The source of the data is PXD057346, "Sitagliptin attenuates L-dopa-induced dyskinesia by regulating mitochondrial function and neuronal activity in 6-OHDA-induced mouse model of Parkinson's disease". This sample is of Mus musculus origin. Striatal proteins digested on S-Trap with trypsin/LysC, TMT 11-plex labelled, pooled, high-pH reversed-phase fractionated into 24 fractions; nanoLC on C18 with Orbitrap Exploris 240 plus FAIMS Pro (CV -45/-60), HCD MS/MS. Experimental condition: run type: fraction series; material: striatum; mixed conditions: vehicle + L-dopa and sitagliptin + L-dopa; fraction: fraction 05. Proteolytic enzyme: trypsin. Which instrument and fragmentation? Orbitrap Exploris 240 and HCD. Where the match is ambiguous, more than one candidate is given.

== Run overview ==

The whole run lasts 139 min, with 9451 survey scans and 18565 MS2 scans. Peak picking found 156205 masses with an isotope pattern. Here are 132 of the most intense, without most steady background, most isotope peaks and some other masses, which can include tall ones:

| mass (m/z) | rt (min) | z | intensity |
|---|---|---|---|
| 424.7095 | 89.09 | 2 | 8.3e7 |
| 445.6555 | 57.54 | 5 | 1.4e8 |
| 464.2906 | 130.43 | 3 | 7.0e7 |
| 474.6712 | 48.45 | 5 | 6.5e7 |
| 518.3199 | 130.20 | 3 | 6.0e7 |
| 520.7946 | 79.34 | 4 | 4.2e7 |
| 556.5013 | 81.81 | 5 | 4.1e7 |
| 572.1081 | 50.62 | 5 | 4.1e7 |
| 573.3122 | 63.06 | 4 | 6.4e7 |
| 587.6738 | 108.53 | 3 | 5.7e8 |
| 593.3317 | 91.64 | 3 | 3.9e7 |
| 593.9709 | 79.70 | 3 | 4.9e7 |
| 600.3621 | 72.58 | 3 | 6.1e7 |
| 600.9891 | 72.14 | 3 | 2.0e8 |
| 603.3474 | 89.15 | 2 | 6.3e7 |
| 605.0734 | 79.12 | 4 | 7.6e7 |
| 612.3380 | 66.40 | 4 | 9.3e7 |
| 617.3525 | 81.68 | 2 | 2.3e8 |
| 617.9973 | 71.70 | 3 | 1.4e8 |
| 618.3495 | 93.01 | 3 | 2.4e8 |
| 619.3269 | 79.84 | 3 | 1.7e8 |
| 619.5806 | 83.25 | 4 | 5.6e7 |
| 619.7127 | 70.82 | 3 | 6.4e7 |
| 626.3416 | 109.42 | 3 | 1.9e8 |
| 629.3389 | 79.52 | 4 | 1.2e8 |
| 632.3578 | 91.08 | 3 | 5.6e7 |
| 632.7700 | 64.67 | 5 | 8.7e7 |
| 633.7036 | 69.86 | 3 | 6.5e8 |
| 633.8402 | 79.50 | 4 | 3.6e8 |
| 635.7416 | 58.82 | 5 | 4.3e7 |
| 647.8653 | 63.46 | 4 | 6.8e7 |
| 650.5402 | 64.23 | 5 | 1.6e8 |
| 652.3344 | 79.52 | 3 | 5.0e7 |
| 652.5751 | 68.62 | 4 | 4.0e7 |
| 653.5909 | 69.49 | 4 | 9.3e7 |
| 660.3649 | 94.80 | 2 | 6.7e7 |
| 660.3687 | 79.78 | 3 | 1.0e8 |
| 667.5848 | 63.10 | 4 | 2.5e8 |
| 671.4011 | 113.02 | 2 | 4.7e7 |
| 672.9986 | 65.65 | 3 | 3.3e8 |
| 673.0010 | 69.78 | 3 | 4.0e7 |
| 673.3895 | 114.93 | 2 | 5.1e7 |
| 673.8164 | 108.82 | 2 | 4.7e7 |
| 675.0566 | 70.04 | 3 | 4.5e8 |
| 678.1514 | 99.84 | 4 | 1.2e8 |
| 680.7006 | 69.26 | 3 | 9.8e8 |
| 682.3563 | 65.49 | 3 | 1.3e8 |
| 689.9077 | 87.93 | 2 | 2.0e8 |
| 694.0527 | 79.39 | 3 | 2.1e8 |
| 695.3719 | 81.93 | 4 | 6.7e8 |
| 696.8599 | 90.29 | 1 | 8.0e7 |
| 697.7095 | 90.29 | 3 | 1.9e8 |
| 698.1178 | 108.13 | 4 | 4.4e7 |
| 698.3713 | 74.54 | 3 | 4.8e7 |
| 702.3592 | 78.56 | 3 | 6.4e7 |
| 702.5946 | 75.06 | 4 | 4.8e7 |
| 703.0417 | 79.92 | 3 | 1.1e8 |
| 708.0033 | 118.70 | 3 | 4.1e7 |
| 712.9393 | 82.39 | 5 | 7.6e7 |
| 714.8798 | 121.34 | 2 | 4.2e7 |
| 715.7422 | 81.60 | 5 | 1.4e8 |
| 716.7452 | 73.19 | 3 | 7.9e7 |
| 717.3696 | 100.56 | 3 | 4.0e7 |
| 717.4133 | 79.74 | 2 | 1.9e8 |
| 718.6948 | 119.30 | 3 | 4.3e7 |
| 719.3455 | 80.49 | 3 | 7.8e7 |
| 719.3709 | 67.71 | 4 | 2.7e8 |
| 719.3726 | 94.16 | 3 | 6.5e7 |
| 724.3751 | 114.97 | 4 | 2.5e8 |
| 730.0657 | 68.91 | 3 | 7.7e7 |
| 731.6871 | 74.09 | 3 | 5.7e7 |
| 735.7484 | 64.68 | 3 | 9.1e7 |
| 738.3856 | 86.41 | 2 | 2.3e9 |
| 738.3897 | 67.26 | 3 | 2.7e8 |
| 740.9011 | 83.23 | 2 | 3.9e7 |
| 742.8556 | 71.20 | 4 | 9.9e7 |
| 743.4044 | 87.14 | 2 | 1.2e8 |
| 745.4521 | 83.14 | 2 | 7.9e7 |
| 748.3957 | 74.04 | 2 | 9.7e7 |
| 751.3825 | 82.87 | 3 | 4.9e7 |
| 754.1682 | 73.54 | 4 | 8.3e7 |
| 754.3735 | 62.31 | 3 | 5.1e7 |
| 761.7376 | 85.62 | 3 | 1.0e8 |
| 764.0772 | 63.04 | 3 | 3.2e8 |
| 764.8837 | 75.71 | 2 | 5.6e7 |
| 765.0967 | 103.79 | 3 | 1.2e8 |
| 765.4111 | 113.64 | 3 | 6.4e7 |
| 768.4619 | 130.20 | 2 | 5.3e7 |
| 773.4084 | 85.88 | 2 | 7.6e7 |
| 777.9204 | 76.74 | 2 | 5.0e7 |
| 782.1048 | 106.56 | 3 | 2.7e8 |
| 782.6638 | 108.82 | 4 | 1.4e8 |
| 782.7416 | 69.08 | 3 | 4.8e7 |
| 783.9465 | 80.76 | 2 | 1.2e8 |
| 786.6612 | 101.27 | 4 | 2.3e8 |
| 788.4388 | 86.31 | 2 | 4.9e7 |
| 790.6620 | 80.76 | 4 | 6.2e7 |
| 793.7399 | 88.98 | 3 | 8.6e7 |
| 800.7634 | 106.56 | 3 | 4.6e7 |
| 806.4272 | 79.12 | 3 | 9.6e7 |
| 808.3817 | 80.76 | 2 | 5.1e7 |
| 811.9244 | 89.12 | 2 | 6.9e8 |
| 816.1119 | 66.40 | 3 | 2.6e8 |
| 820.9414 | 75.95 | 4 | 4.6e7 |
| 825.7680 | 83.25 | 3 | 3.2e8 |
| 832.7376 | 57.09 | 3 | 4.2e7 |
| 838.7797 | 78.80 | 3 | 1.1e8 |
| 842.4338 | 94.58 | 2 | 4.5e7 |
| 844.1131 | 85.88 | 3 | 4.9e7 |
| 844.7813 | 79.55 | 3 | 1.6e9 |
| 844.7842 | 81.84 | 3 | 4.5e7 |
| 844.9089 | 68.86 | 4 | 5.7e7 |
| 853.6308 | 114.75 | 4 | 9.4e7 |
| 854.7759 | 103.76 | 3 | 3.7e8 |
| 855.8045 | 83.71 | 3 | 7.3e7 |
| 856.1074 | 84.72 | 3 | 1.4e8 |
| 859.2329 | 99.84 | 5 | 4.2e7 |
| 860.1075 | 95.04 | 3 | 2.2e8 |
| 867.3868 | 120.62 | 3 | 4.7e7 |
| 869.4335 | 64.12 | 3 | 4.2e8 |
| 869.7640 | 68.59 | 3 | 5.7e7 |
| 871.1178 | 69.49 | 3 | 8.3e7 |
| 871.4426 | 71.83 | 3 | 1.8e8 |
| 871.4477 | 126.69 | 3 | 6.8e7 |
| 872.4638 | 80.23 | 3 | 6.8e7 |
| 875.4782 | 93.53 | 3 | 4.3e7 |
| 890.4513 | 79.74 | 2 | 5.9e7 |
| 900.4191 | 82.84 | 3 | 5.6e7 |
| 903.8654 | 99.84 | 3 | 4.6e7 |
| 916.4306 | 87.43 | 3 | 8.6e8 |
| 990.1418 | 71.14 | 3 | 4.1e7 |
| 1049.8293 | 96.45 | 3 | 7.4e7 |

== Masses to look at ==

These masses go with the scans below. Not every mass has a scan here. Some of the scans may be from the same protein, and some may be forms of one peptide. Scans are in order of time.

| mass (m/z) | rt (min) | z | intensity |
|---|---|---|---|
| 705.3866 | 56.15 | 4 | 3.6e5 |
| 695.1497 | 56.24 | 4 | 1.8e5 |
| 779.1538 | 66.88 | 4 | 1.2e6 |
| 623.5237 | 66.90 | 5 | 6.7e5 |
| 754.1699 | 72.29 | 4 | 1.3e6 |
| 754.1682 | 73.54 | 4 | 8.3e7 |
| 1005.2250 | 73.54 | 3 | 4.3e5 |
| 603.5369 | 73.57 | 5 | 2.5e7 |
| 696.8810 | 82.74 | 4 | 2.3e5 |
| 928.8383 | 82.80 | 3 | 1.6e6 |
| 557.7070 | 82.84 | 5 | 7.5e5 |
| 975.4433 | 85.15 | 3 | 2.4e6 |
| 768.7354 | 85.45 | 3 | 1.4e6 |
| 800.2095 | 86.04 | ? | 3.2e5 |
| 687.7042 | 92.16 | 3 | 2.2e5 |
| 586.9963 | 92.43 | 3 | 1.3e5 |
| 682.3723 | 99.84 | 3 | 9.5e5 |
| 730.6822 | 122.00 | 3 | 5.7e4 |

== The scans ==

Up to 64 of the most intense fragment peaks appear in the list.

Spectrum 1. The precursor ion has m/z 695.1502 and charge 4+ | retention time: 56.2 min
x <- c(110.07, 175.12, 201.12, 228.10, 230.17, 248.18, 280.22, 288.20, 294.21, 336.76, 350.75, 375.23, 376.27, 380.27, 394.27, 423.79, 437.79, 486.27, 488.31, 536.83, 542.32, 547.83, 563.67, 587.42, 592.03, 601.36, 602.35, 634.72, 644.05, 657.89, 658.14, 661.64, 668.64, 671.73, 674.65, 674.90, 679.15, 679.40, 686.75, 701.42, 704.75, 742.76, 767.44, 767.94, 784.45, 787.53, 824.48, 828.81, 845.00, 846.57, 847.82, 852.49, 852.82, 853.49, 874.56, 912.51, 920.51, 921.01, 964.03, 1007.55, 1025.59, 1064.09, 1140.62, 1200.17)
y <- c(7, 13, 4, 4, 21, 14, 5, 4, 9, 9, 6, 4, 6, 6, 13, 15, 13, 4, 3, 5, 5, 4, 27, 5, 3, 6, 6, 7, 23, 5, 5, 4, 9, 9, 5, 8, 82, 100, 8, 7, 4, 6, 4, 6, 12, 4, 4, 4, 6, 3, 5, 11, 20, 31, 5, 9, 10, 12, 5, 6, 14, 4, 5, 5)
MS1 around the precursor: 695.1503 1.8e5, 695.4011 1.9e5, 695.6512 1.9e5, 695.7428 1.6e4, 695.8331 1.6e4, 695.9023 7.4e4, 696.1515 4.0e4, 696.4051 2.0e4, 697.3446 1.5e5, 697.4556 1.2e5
Peak assignments:
- precursor-CH4SO++++ 13C, 679.40
- precursor-CH4SO++++, 679.15
- b10+++, 563.67
- b12+++, 644.05
- tag ion, 230.17
- y9-CH4SO, 1025.59
- b4++, 437.79
- b3++, 394.27
- y1, 175.12
- y7-CH4SO, 784.45
- b1++, 294.21
- y8-CH4SO, 912.51
- y6, 701.42
- y5, 602.35
- b2++, 350.75
- b11+++, 601.36
- b10++, 845.00
- b4, 874.56
- y10-CH4SO, 1140.62
- b6++, 536.83
- b1, 587.42
- y2, 288.20
- b3, 787.53
- y3, 375.23
- a4, 846.57
- y4, 488.31
Likeliest peptide: (tmt)-K(tmt)ISSPTGSK(tmt)DLQM(ox)VNISLR (confident)
Protein: Prohibitin-2 (Phb2, O35129)

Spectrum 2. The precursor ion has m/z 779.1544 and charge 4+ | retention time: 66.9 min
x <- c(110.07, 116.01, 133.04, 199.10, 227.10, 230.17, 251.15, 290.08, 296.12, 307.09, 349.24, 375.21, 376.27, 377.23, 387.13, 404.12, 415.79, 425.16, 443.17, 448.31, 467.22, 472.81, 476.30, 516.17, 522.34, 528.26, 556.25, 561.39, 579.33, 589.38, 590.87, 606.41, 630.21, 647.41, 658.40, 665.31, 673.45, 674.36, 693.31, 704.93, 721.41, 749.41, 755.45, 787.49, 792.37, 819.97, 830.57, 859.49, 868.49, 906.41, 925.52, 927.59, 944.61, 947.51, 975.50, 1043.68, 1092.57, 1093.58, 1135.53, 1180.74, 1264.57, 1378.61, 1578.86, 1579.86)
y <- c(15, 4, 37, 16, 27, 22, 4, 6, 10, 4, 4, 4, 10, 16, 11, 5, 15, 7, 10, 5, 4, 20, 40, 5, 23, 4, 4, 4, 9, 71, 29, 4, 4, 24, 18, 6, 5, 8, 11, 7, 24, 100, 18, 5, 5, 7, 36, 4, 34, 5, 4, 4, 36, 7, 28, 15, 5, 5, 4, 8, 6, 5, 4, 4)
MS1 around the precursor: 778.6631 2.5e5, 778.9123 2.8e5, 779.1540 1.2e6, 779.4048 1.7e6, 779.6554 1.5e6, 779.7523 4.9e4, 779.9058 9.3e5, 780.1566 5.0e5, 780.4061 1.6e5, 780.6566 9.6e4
Peak assignments:
- b4, 749.41
- b3, 589.38
- b2, 476.30
- imm(C(cam)), 133.04
- y3, 830.57
- y4, 944.61
- y11++, 868.49
- y6++, 590.87
- b6, 975.50
- int PE, 227.10
- y7++, 647.41
- a4, 721.41
- y5++, 522.34
- tag ion, 230.17
- y4++, 472.81
- y9++, 755.45
- int PE-CO, 199.10
- b1, 377.23
- imm(H), 110.07
- y5, 1043.68
- y3++, 415.79
- int C(cam)PE, 387.13
- int PETDLH, 693.31
- y1, 376.27
- int PETD, 443.17
- y11+++, 579.33
- y6, 1180.74
- a6, 947.51
- y8++, 704.93
- y10++, 819.97
- int EC(cam), 290.08
- b8, 1264.57
- b9, 1378.61
- int PEC(cam)E, 516.17
- a2, 448.31
- int C(cam)EN, 404.12
- y12++, 925.52
- y11-H2O++, 859.49
- b7, 1135.53
- a3, 561.39
- int PEC(cam)EN, 630.21
- int TDLH, 467.22
- int PETDL, 556.25
- int LH, 251.15
- y4-NH3, 927.59
- a1, 349.24
Likeliest peptide: (tmt)-FVLC(cam)PEC(cam)ENPETDLHVNPK(tmt)K(tmt) (confident)
Protein: Eukaryotic translation initiation factor 5 (Eif5, P59325)

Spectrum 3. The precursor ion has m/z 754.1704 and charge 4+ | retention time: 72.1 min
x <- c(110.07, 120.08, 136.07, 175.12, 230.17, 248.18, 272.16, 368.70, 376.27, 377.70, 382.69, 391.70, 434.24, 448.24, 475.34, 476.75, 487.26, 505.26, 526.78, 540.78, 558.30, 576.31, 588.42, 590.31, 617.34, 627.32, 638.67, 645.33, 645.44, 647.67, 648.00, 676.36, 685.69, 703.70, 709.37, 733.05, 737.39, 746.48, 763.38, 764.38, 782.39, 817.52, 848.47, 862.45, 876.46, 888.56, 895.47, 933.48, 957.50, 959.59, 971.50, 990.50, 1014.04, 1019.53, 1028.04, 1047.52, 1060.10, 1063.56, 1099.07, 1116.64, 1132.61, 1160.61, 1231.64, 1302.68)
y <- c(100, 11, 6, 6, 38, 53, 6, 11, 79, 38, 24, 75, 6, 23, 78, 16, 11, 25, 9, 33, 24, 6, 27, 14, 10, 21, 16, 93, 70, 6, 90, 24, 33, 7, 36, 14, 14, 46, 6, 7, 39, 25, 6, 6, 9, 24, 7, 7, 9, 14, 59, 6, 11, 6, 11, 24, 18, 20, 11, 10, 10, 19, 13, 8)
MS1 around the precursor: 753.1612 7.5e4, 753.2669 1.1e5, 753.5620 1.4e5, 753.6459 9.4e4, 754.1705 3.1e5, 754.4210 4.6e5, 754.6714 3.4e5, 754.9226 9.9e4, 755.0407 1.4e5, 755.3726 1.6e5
Peak assignments:
- imm(H), 110.07
- b18+++, 648.00
- y1, 376.27
- y2, 475.34
- y4, 645.44
- b18++, 971.50
- y5, 746.48
- tag ion, 230.17
- b20+++, 709.37
- b19+++, 685.69
- y3, 588.42
- y6, 817.52
- y7, 888.56
- b20++, 1063.56
- y8, 959.59
- b21+++, 733.05
- b19++, 1028.04
- imm(F), 120.08
- b21++, 1099.07
- b19-NH3++, 1019.53
- int TGL, 272.16
Likeliest peptide: TK(tmt)EQASHLGGAVFSGAGNIAAATGLVK(tmt) (probable)
Protein: Beta-synuclein (Sncb, Q91ZZ3)

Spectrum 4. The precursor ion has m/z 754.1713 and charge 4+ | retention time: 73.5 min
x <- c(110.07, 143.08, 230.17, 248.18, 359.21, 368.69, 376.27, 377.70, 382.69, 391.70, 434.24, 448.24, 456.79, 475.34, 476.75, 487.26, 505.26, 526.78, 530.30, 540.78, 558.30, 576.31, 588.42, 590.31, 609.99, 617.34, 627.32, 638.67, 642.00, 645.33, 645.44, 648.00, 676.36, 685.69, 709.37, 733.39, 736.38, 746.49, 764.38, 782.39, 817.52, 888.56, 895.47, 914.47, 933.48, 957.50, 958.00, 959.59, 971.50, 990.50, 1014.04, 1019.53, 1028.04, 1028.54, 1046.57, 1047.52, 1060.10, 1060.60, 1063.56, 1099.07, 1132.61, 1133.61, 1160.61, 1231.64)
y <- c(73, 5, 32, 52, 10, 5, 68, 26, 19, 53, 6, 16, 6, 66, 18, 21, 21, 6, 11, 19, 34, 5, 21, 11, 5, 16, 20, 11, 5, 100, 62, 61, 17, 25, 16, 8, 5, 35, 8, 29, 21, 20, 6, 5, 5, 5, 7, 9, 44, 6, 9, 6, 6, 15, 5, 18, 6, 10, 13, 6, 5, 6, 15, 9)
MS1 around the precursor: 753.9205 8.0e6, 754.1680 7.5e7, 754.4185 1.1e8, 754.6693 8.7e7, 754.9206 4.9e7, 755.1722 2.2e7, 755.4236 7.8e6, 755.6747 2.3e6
The same precursor as scan 3. Recurring here: scan 3's y1, y2, y3, y4, y5, y6, y7 and y8.
Peak assignments:
- imm(H), 110.07
- y1, 376.27
- y2, 475.34
- y4, 645.44
- b18+++, 648.00
- b18++, 971.50
- y5, 746.49
- tag ion, 230.17
- b19+++, 685.69
- y6, 817.52
- y3, 588.42
- y7, 888.56
- b20+++, 709.37
- b20++, 1063.56
- y8, 959.59
- b21++, 1099.07
- b19++, 1028.04
- b19-NH3++, 1019.53
- b17++, 914.47
- int AA, 143.08
- b17+++, 609.99
Likeliest peptide: TK(tmt)EQASHLGGAVFSGAGNIAAATGLVK(tmt) (probable)
Protein: Beta-synuclein (Sncb, Q91ZZ3)

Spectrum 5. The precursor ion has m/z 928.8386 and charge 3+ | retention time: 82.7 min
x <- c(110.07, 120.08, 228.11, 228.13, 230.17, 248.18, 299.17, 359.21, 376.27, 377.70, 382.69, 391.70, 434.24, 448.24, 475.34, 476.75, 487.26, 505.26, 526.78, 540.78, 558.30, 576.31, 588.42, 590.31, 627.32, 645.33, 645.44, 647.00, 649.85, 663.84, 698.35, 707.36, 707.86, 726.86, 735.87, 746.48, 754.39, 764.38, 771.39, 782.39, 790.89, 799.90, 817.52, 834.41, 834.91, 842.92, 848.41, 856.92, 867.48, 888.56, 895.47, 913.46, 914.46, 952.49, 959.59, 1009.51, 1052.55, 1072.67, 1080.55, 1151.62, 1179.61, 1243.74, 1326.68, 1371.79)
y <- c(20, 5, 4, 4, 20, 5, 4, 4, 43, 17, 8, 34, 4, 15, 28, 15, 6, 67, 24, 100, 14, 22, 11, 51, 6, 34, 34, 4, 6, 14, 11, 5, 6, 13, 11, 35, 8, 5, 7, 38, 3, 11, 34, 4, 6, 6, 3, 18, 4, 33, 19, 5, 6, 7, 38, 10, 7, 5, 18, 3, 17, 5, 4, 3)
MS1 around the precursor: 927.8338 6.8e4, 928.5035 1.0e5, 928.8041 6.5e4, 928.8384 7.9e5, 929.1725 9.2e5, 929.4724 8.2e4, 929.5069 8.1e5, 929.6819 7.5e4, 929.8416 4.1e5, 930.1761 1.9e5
Against scan 3, the neutral mass is about 229.16 Da lighter. Shared peaks include that scan's y1, y2, y3, y4, y5, y6, y7 and y8. Shifted by that mass, divided by the ion's charge: that scan's b18++ to 856.92 (b16++ here), b19++ to 913.46 (b17++ here).
Peak assignments:
- b9++, 540.78
- b8++, 505.26
- b10++, 590.31
- y1, 376.27
- b5, 782.39
- y8, 959.59
- y5, 746.48
- y4, 645.44
- y6, 817.52
- b5++, 391.70
- b4, 645.33
- y7, 888.56
- y2, 475.34
- imm(H), 110.07
- tag ion, 230.17
- b6, 895.47
- b16++, 856.92
- b9, 1080.55
- b10, 1179.61
- b7++, 476.75
- b6++, 448.24
- b11++, 663.84
- b3, 558.30
- b13-H2O++, 726.86
- b12-H2O++, 698.35
- y3, 588.42
- b13++, 735.87
- b15++, 799.90
- b8, 1009.51
- a5, 754.39
- b5-H2O++, 382.69
- b14++, 771.39
- b7, 952.49
- a9, 1052.55
- b4-H2O, 627.32
- b12++ 13C, 707.86
- b2, 487.26
- b5-H2O, 764.38
- b17++, 913.46
- y9, 1072.67
- b12++, 707.36
- y11, 1243.74
- imm(F), 120.08
- b11, 1326.68
- int NI, 228.13
- b1, 359.21
- int NIA, 299.17
- a6, 867.48
- a10, 1151.62
- b16-NH3++, 848.41
- y13, 1371.79
- b15-H2O++, 790.89
Likeliest peptide: (tmt)-EQASHLGGAVFSGAGNIAAATGLVK(tmt) (confident)
Protein: Beta-synuclein (Sncb, Q91ZZ3)

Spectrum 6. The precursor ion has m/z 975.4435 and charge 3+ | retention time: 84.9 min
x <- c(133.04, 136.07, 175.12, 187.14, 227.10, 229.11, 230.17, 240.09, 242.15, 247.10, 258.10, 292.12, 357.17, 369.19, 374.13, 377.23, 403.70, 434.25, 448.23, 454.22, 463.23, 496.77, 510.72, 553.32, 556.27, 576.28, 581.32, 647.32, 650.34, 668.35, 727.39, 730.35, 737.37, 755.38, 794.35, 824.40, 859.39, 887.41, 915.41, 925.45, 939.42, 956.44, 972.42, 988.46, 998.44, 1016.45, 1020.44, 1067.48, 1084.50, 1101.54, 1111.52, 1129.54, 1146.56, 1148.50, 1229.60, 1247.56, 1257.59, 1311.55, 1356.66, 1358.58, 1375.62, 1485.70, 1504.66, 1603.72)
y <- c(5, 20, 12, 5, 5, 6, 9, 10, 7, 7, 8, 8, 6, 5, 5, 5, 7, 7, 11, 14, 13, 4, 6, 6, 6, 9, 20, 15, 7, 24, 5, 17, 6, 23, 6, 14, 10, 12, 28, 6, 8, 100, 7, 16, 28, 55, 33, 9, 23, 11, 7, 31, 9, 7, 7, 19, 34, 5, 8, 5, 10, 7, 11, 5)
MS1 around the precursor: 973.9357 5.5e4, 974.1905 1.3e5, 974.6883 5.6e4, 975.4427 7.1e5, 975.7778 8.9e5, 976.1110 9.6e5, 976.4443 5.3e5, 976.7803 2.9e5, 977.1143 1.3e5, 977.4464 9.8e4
Peak assignments:
- y8-CH4SO, 956.44
- b7, 1016.45
- b9, 1257.59
- y8, 1020.44
- b8, 1129.54
- b6, 915.41
- b7-H2O, 998.44
- b4, 668.35
- b5, 755.38
- y9-CH4SO, 1084.50
- imm(Y), 136.07
- b3, 581.32
- y10-CH4SO, 1247.56
- y6-CH4SO, 730.35
- a7, 988.46
- y5, 647.32
- y1, 175.12
- a6, 887.41
- a8, 1101.54
- y12-CH4SO, 1504.66
- y3, 448.23
- y7-CH4SO, 859.39
- int EQ-H2O, 240.09
- y11-CH4SO, 1375.62
- tag ion, 230.17
- y4, 576.28
- b10, 1356.66
- int EQ, 258.10
- int QY, 292.12
- b4-H2O, 650.34
- b11, 1485.70
- int LQ, 242.15
- a9, 1229.60
- y9, 1148.50
- b2, 434.25
- b8-H2O, 1111.52
- int QVE, 357.17
- b5-H2O, 737.37
- int VE, 229.11
- a3, 553.32
- y8++, 510.72
- y6, 794.35
- b1, 377.23
- int PEM(ox), 374.13
- a5, 727.39
- imm(C(cam)), 133.04
- int PE, 227.10
- y13-CH4SO, 1603.72
- y10, 1311.55
Likeliest peptide: (tmt)-FGFSSC(cam)TLQVEQYQPEM(ox)AQC(cam)LR (confident)
Protein: Probable proton-coupled zinc antiporter SLC30A3 (Slc30a3, P97441)

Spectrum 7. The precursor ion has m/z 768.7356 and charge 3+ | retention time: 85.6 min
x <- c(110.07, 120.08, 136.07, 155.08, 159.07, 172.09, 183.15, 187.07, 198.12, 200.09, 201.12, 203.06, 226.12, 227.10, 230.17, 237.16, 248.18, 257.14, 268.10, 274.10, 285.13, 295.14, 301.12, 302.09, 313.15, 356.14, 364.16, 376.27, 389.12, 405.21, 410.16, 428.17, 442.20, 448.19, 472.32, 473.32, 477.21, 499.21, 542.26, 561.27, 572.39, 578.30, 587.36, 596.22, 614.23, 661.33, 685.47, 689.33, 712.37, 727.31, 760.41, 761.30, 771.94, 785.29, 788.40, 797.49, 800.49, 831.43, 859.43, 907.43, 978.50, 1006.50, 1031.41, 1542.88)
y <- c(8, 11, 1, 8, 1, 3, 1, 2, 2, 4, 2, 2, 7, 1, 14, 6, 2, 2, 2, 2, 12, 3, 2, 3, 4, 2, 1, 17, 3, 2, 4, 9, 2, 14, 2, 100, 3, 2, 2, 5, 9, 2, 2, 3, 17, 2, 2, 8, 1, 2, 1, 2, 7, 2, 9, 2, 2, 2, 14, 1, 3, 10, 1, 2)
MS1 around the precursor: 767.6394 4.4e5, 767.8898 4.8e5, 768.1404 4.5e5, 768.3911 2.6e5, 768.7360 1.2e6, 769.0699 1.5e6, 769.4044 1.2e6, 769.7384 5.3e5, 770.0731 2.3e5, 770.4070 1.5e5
Peak assignments:
- y2, 473.32
- y1, 376.27
- b3, 448.19
- b7, 859.43
- tag ion, 230.17
- b2, 285.13
- imm(F), 120.08
- b8, 1006.50
- int PGASD, 428.17
- b6, 788.40
- y3, 572.39
- b5, 689.33
- imm(H), 110.07
- int PG, 155.08
- int PGA, 226.12
- y2++, 237.16
- b4, 561.27
- int PGAS, 313.15
- int DAD, 302.09
- int SDAD, 389.12
- a8, 978.50
- y4, 685.47
- int ASD, 274.10
- int SD, 203.06
- int PGASDA, 499.21
- y5, 800.49
- int HY, 301.12
- a2, 257.14
- int YLQ, 405.21
- int DA, 187.07
- int HYLQ, 542.26
- a7, 831.43
- a5, 661.33
- imm(Y), 136.07
- b17-H2O++, 907.43
- int AS, 159.07
Likeliest peptide: FHYLQVAFPGASDADLVPK(tmt) (confident)
Protein: ArfGAP with dual PH domains 1 (Adap1, E9PY16)

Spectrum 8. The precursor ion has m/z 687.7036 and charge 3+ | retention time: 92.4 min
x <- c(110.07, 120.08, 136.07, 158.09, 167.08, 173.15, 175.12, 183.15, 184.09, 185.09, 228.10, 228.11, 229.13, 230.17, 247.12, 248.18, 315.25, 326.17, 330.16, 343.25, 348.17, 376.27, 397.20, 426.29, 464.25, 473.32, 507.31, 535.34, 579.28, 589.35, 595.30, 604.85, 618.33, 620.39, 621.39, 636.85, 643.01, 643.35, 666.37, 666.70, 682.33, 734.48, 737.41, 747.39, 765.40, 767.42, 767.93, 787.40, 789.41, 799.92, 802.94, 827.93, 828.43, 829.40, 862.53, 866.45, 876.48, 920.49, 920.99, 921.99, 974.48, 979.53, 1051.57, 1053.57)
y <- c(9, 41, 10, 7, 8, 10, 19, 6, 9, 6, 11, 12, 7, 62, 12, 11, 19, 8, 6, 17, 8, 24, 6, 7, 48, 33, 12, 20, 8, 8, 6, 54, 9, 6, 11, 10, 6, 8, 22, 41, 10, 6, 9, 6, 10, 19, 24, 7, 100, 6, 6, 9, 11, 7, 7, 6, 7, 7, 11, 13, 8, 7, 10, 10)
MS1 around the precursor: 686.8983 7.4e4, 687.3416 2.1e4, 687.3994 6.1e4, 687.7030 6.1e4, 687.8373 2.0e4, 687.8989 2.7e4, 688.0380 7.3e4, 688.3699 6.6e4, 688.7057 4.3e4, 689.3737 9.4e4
Peak assignments:
- y7, 789.41
- tag ion, 230.17
- y4, 464.25
- imm(F), 120.08
- precursor-CH4SO+++ 13C, 666.70
- precursor-CH4SO+++, 666.37
- y1, 175.12
- a1, 315.25
- b1, 343.25
- b6++, 636.85
- imm(Y), 136.07
- int DPL, 326.17
- b3-CH4SO, 589.35
- y5, 579.28
- y1-NH3, 158.09
- y2-NH3, 229.13
- b2-CH4SO, 426.29
- int PLDA, 397.20
Likeliest peptide: (tmt)-LM(ox)YFK(tmt)DPLDAFAR (probable)
Protein: ArfGAP with dual PH domains 1 (Adap1, E9PY16)

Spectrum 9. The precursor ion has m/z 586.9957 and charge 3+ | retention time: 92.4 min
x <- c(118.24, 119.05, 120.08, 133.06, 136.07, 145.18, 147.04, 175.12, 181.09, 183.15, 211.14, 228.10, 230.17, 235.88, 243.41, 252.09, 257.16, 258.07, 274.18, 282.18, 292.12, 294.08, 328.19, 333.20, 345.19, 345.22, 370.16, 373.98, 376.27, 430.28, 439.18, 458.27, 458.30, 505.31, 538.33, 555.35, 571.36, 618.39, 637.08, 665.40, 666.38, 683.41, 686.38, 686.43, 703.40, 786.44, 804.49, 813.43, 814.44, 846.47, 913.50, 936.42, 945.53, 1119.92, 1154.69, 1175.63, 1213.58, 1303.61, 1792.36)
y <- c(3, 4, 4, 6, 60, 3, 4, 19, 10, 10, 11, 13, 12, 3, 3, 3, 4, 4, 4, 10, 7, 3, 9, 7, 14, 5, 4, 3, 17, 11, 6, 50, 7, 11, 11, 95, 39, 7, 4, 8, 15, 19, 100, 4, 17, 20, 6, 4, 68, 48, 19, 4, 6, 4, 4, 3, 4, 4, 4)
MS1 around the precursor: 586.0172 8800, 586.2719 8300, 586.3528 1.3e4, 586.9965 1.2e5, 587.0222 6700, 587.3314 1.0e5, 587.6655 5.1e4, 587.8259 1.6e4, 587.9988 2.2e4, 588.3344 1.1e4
Peak assignments:
- b4, 686.38
- y5, 555.35
- b5, 814.44
- imm(Y), 136.07
- b2, 458.27
- y7, 846.47
- b3, 571.36
- a5, 786.44
- y6, 683.41
- y1, 175.12
- b6, 913.50
- y6-NH3, 666.38
- b1, 345.19
- tag ion, 230.17
- y5-NH3, 538.33
- a2, 430.28
- int PL, 211.14
- int PL-CO, 183.15
- int PLA, 282.18
- y3-NH3, 328.19
- y4, 458.30
- int YQ, 292.12
- y8, 945.53
- y3, 345.22
- y2, 274.18
- y2-NH3, 257.16
Likeliest peptide: (tmt)-DILDQVYQPLAVR (confident)
Protein: Transport and Golgi organization protein 6 homolog (Tango6, Q8C3S2)

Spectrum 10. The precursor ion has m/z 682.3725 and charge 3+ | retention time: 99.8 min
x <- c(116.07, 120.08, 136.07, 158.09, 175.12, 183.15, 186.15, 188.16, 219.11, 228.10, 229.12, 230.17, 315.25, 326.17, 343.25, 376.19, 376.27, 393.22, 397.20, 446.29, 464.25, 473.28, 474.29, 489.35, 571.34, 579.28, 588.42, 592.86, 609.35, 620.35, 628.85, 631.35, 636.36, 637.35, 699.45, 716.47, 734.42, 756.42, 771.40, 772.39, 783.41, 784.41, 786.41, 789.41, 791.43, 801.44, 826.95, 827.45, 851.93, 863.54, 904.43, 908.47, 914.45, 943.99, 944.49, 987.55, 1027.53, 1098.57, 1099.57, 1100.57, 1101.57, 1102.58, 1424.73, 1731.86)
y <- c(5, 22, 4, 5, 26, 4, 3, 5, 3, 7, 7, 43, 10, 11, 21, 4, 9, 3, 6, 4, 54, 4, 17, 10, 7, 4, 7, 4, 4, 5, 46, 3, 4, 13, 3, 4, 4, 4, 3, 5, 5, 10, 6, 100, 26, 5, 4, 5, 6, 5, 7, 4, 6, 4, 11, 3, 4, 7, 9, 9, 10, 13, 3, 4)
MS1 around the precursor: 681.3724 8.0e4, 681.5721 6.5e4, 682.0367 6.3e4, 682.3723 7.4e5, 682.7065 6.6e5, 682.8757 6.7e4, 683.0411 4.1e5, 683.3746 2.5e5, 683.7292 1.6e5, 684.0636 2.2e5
Against scan 8, the neutral mass is about 15.99 Da lighter. The peaks in common include that scan's b1, y1, y4, y5 and y7. Shifted by that mass, divided by the ion's charge: that scan's b6++ to 628.85.
Peak assignments:
- y7, 789.41
- y4, 464.25
- b6++, 628.85
- tag ion, 230.17
- y1, 175.12
- b9++, 791.43
- imm(F), 120.08
- b1, 343.25
- b2, 474.29
- b3, 637.35
- int DPL, 326.17
- a1, 315.25
- b4, 784.41
- y8, 904.43
- b5++, 571.34
- y2-NH3, 229.12
- y11++, 786.41
- y12++, 851.93
- int PLDA, 397.20
- b10++ 13C, 827.45
- y1-NH3, 158.09
- int FK(tmt)D, 620.35
- y7-NH3, 772.39
- int YFK(tmt)D, 783.41
- b10++, 826.95
- a3, 609.35
- a2, 446.29
- y5, 579.28
- a4, 756.42
- imm(Y), 136.07
- y3-NH3, 376.19
- int K(tmt)D, 473.28
- int AF, 219.11
- y9++, 631.35
- y3, 393.22
- y7-H2O, 771.40
Likeliest peptide: (tmt)-LMYFK(tmt)DPLDAFAR (confident)
Protein: ArfGAP with dual PH domains 1 (Adap1, E9PY16)

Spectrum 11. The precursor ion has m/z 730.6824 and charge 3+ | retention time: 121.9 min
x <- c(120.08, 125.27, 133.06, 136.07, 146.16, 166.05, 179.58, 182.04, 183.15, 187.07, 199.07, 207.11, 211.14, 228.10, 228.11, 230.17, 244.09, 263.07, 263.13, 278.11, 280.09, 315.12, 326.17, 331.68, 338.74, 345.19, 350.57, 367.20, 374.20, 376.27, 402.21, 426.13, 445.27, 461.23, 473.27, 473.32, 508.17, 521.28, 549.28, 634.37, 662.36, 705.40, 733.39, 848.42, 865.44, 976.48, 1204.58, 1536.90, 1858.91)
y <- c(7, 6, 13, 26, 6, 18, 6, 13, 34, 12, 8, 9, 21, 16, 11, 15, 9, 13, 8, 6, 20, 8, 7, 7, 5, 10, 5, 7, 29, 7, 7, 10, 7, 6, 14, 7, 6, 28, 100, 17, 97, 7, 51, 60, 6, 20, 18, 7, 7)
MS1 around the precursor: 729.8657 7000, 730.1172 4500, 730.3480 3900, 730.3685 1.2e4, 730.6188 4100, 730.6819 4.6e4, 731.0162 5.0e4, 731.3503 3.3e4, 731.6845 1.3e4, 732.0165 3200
Peak assignments:
- b3, 549.28
- b4, 662.36
- b6, 848.42
- b5, 733.39
- int PI-CO, 183.15
- int PIY, 374.20
- a3, 521.28
- imm(Y), 136.07
- int PI, 211.14
- b7, 976.48
- y2, 280.09
- b9, 1204.58
- y1, 166.05
- a4, 634.37
- tag ion, 230.17
- int PIYV, 473.27
- y2-NH3, 263.07
- int AD, 187.07
- y3-NH3, 426.13
- b1, 345.19
- int DQ, 244.09
- int YV, 263.13
- int ADQ, 315.12
- a5, 705.40
- imm(F), 120.08
- b2, 402.21
- int LDP, 326.17
- int YN, 278.11
Likeliest peptide: (tmt)-DGFLADQLDPIYVAYNM(ox) (confident)
Protein: Disco-interacting protein 2 homolog A (Dip2a, Q8BWT5)

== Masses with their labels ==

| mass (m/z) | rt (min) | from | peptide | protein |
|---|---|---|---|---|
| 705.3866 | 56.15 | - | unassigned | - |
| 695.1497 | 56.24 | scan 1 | (tmt)-K(tmt)ISSPTGSK(tmt)DLQM(ox)VNISLR | Phb2 |
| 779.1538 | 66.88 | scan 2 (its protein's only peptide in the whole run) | (tmt)-FVLC(cam)PEC(cam)ENPETDLHVNPK(tmt)K(tmt) | Eif5 (rests on one peptide) |
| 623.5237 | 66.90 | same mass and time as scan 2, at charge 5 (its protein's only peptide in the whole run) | (tmt)-FVLC(cam)PEC(cam)ENPETDLHVNPK(tmt)K(tmt) | Eif5 (rests on one peptide) |
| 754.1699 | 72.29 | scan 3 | TK(tmt)EQASHLGGAVFSGAGNIAAATGLVK(tmt) | Sncb |
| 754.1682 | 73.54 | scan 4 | TK(tmt)EQASHLGGAVFSGAGNIAAATGLVK(tmt) | Sncb |
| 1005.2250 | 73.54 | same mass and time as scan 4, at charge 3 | TK(tmt)EQASHLGGAVFSGAGNIAAATGLVK(tmt) | Sncb |
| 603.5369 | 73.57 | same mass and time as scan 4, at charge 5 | TK(tmt)EQASHLGGAVFSGAGNIAAATGLVK(tmt) | Sncb |
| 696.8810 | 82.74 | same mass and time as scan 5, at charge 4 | (tmt)-EQASHLGGAVFSGAGNIAAATGLVK(tmt) | Sncb |
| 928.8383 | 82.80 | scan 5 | (tmt)-EQASHLGGAVFSGAGNIAAATGLVK(tmt) | Sncb |
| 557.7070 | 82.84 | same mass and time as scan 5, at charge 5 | (tmt)-EQASHLGGAVFSGAGNIAAATGLVK(tmt) | Sncb |
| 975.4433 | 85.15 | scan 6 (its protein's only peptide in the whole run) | (tmt)-FGFSSC(cam)TLQVEQYQPEM(ox)AQC(cam)LR | Slc30a3 (rests on one peptide) |
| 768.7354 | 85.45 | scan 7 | FHYLQVAFPGASDADLVPK(tmt) | Adap1 |
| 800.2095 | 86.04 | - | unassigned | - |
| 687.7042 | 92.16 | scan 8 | (tmt)-LM(ox)YFK(tmt)DPLDAFAR | Adap1 |
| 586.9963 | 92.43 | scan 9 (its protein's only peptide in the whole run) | (tmt)-DILDQVYQPLAVR | Tango6 (rests on one peptide) |
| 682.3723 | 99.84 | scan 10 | (tmt)-LMYFK(tmt)DPLDAFAR | Adap1 |
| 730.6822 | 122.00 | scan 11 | (tmt)-DGFLADQLDPIYVAYNM(ox) | Dip2a |

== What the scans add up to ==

- Scans 3, 4 and 5: 2 peptides of Beta-synuclein (Sncb, Q91ZZ3). These scans cover residues 58-84 of its 133 residues.
- Scans 7, 8 and 10: 2 peptides of ArfGAP with dual PH domains 1 (Adap1, E9PY16). These scans cover residues 230-248 and 282-294 of its 374 residues.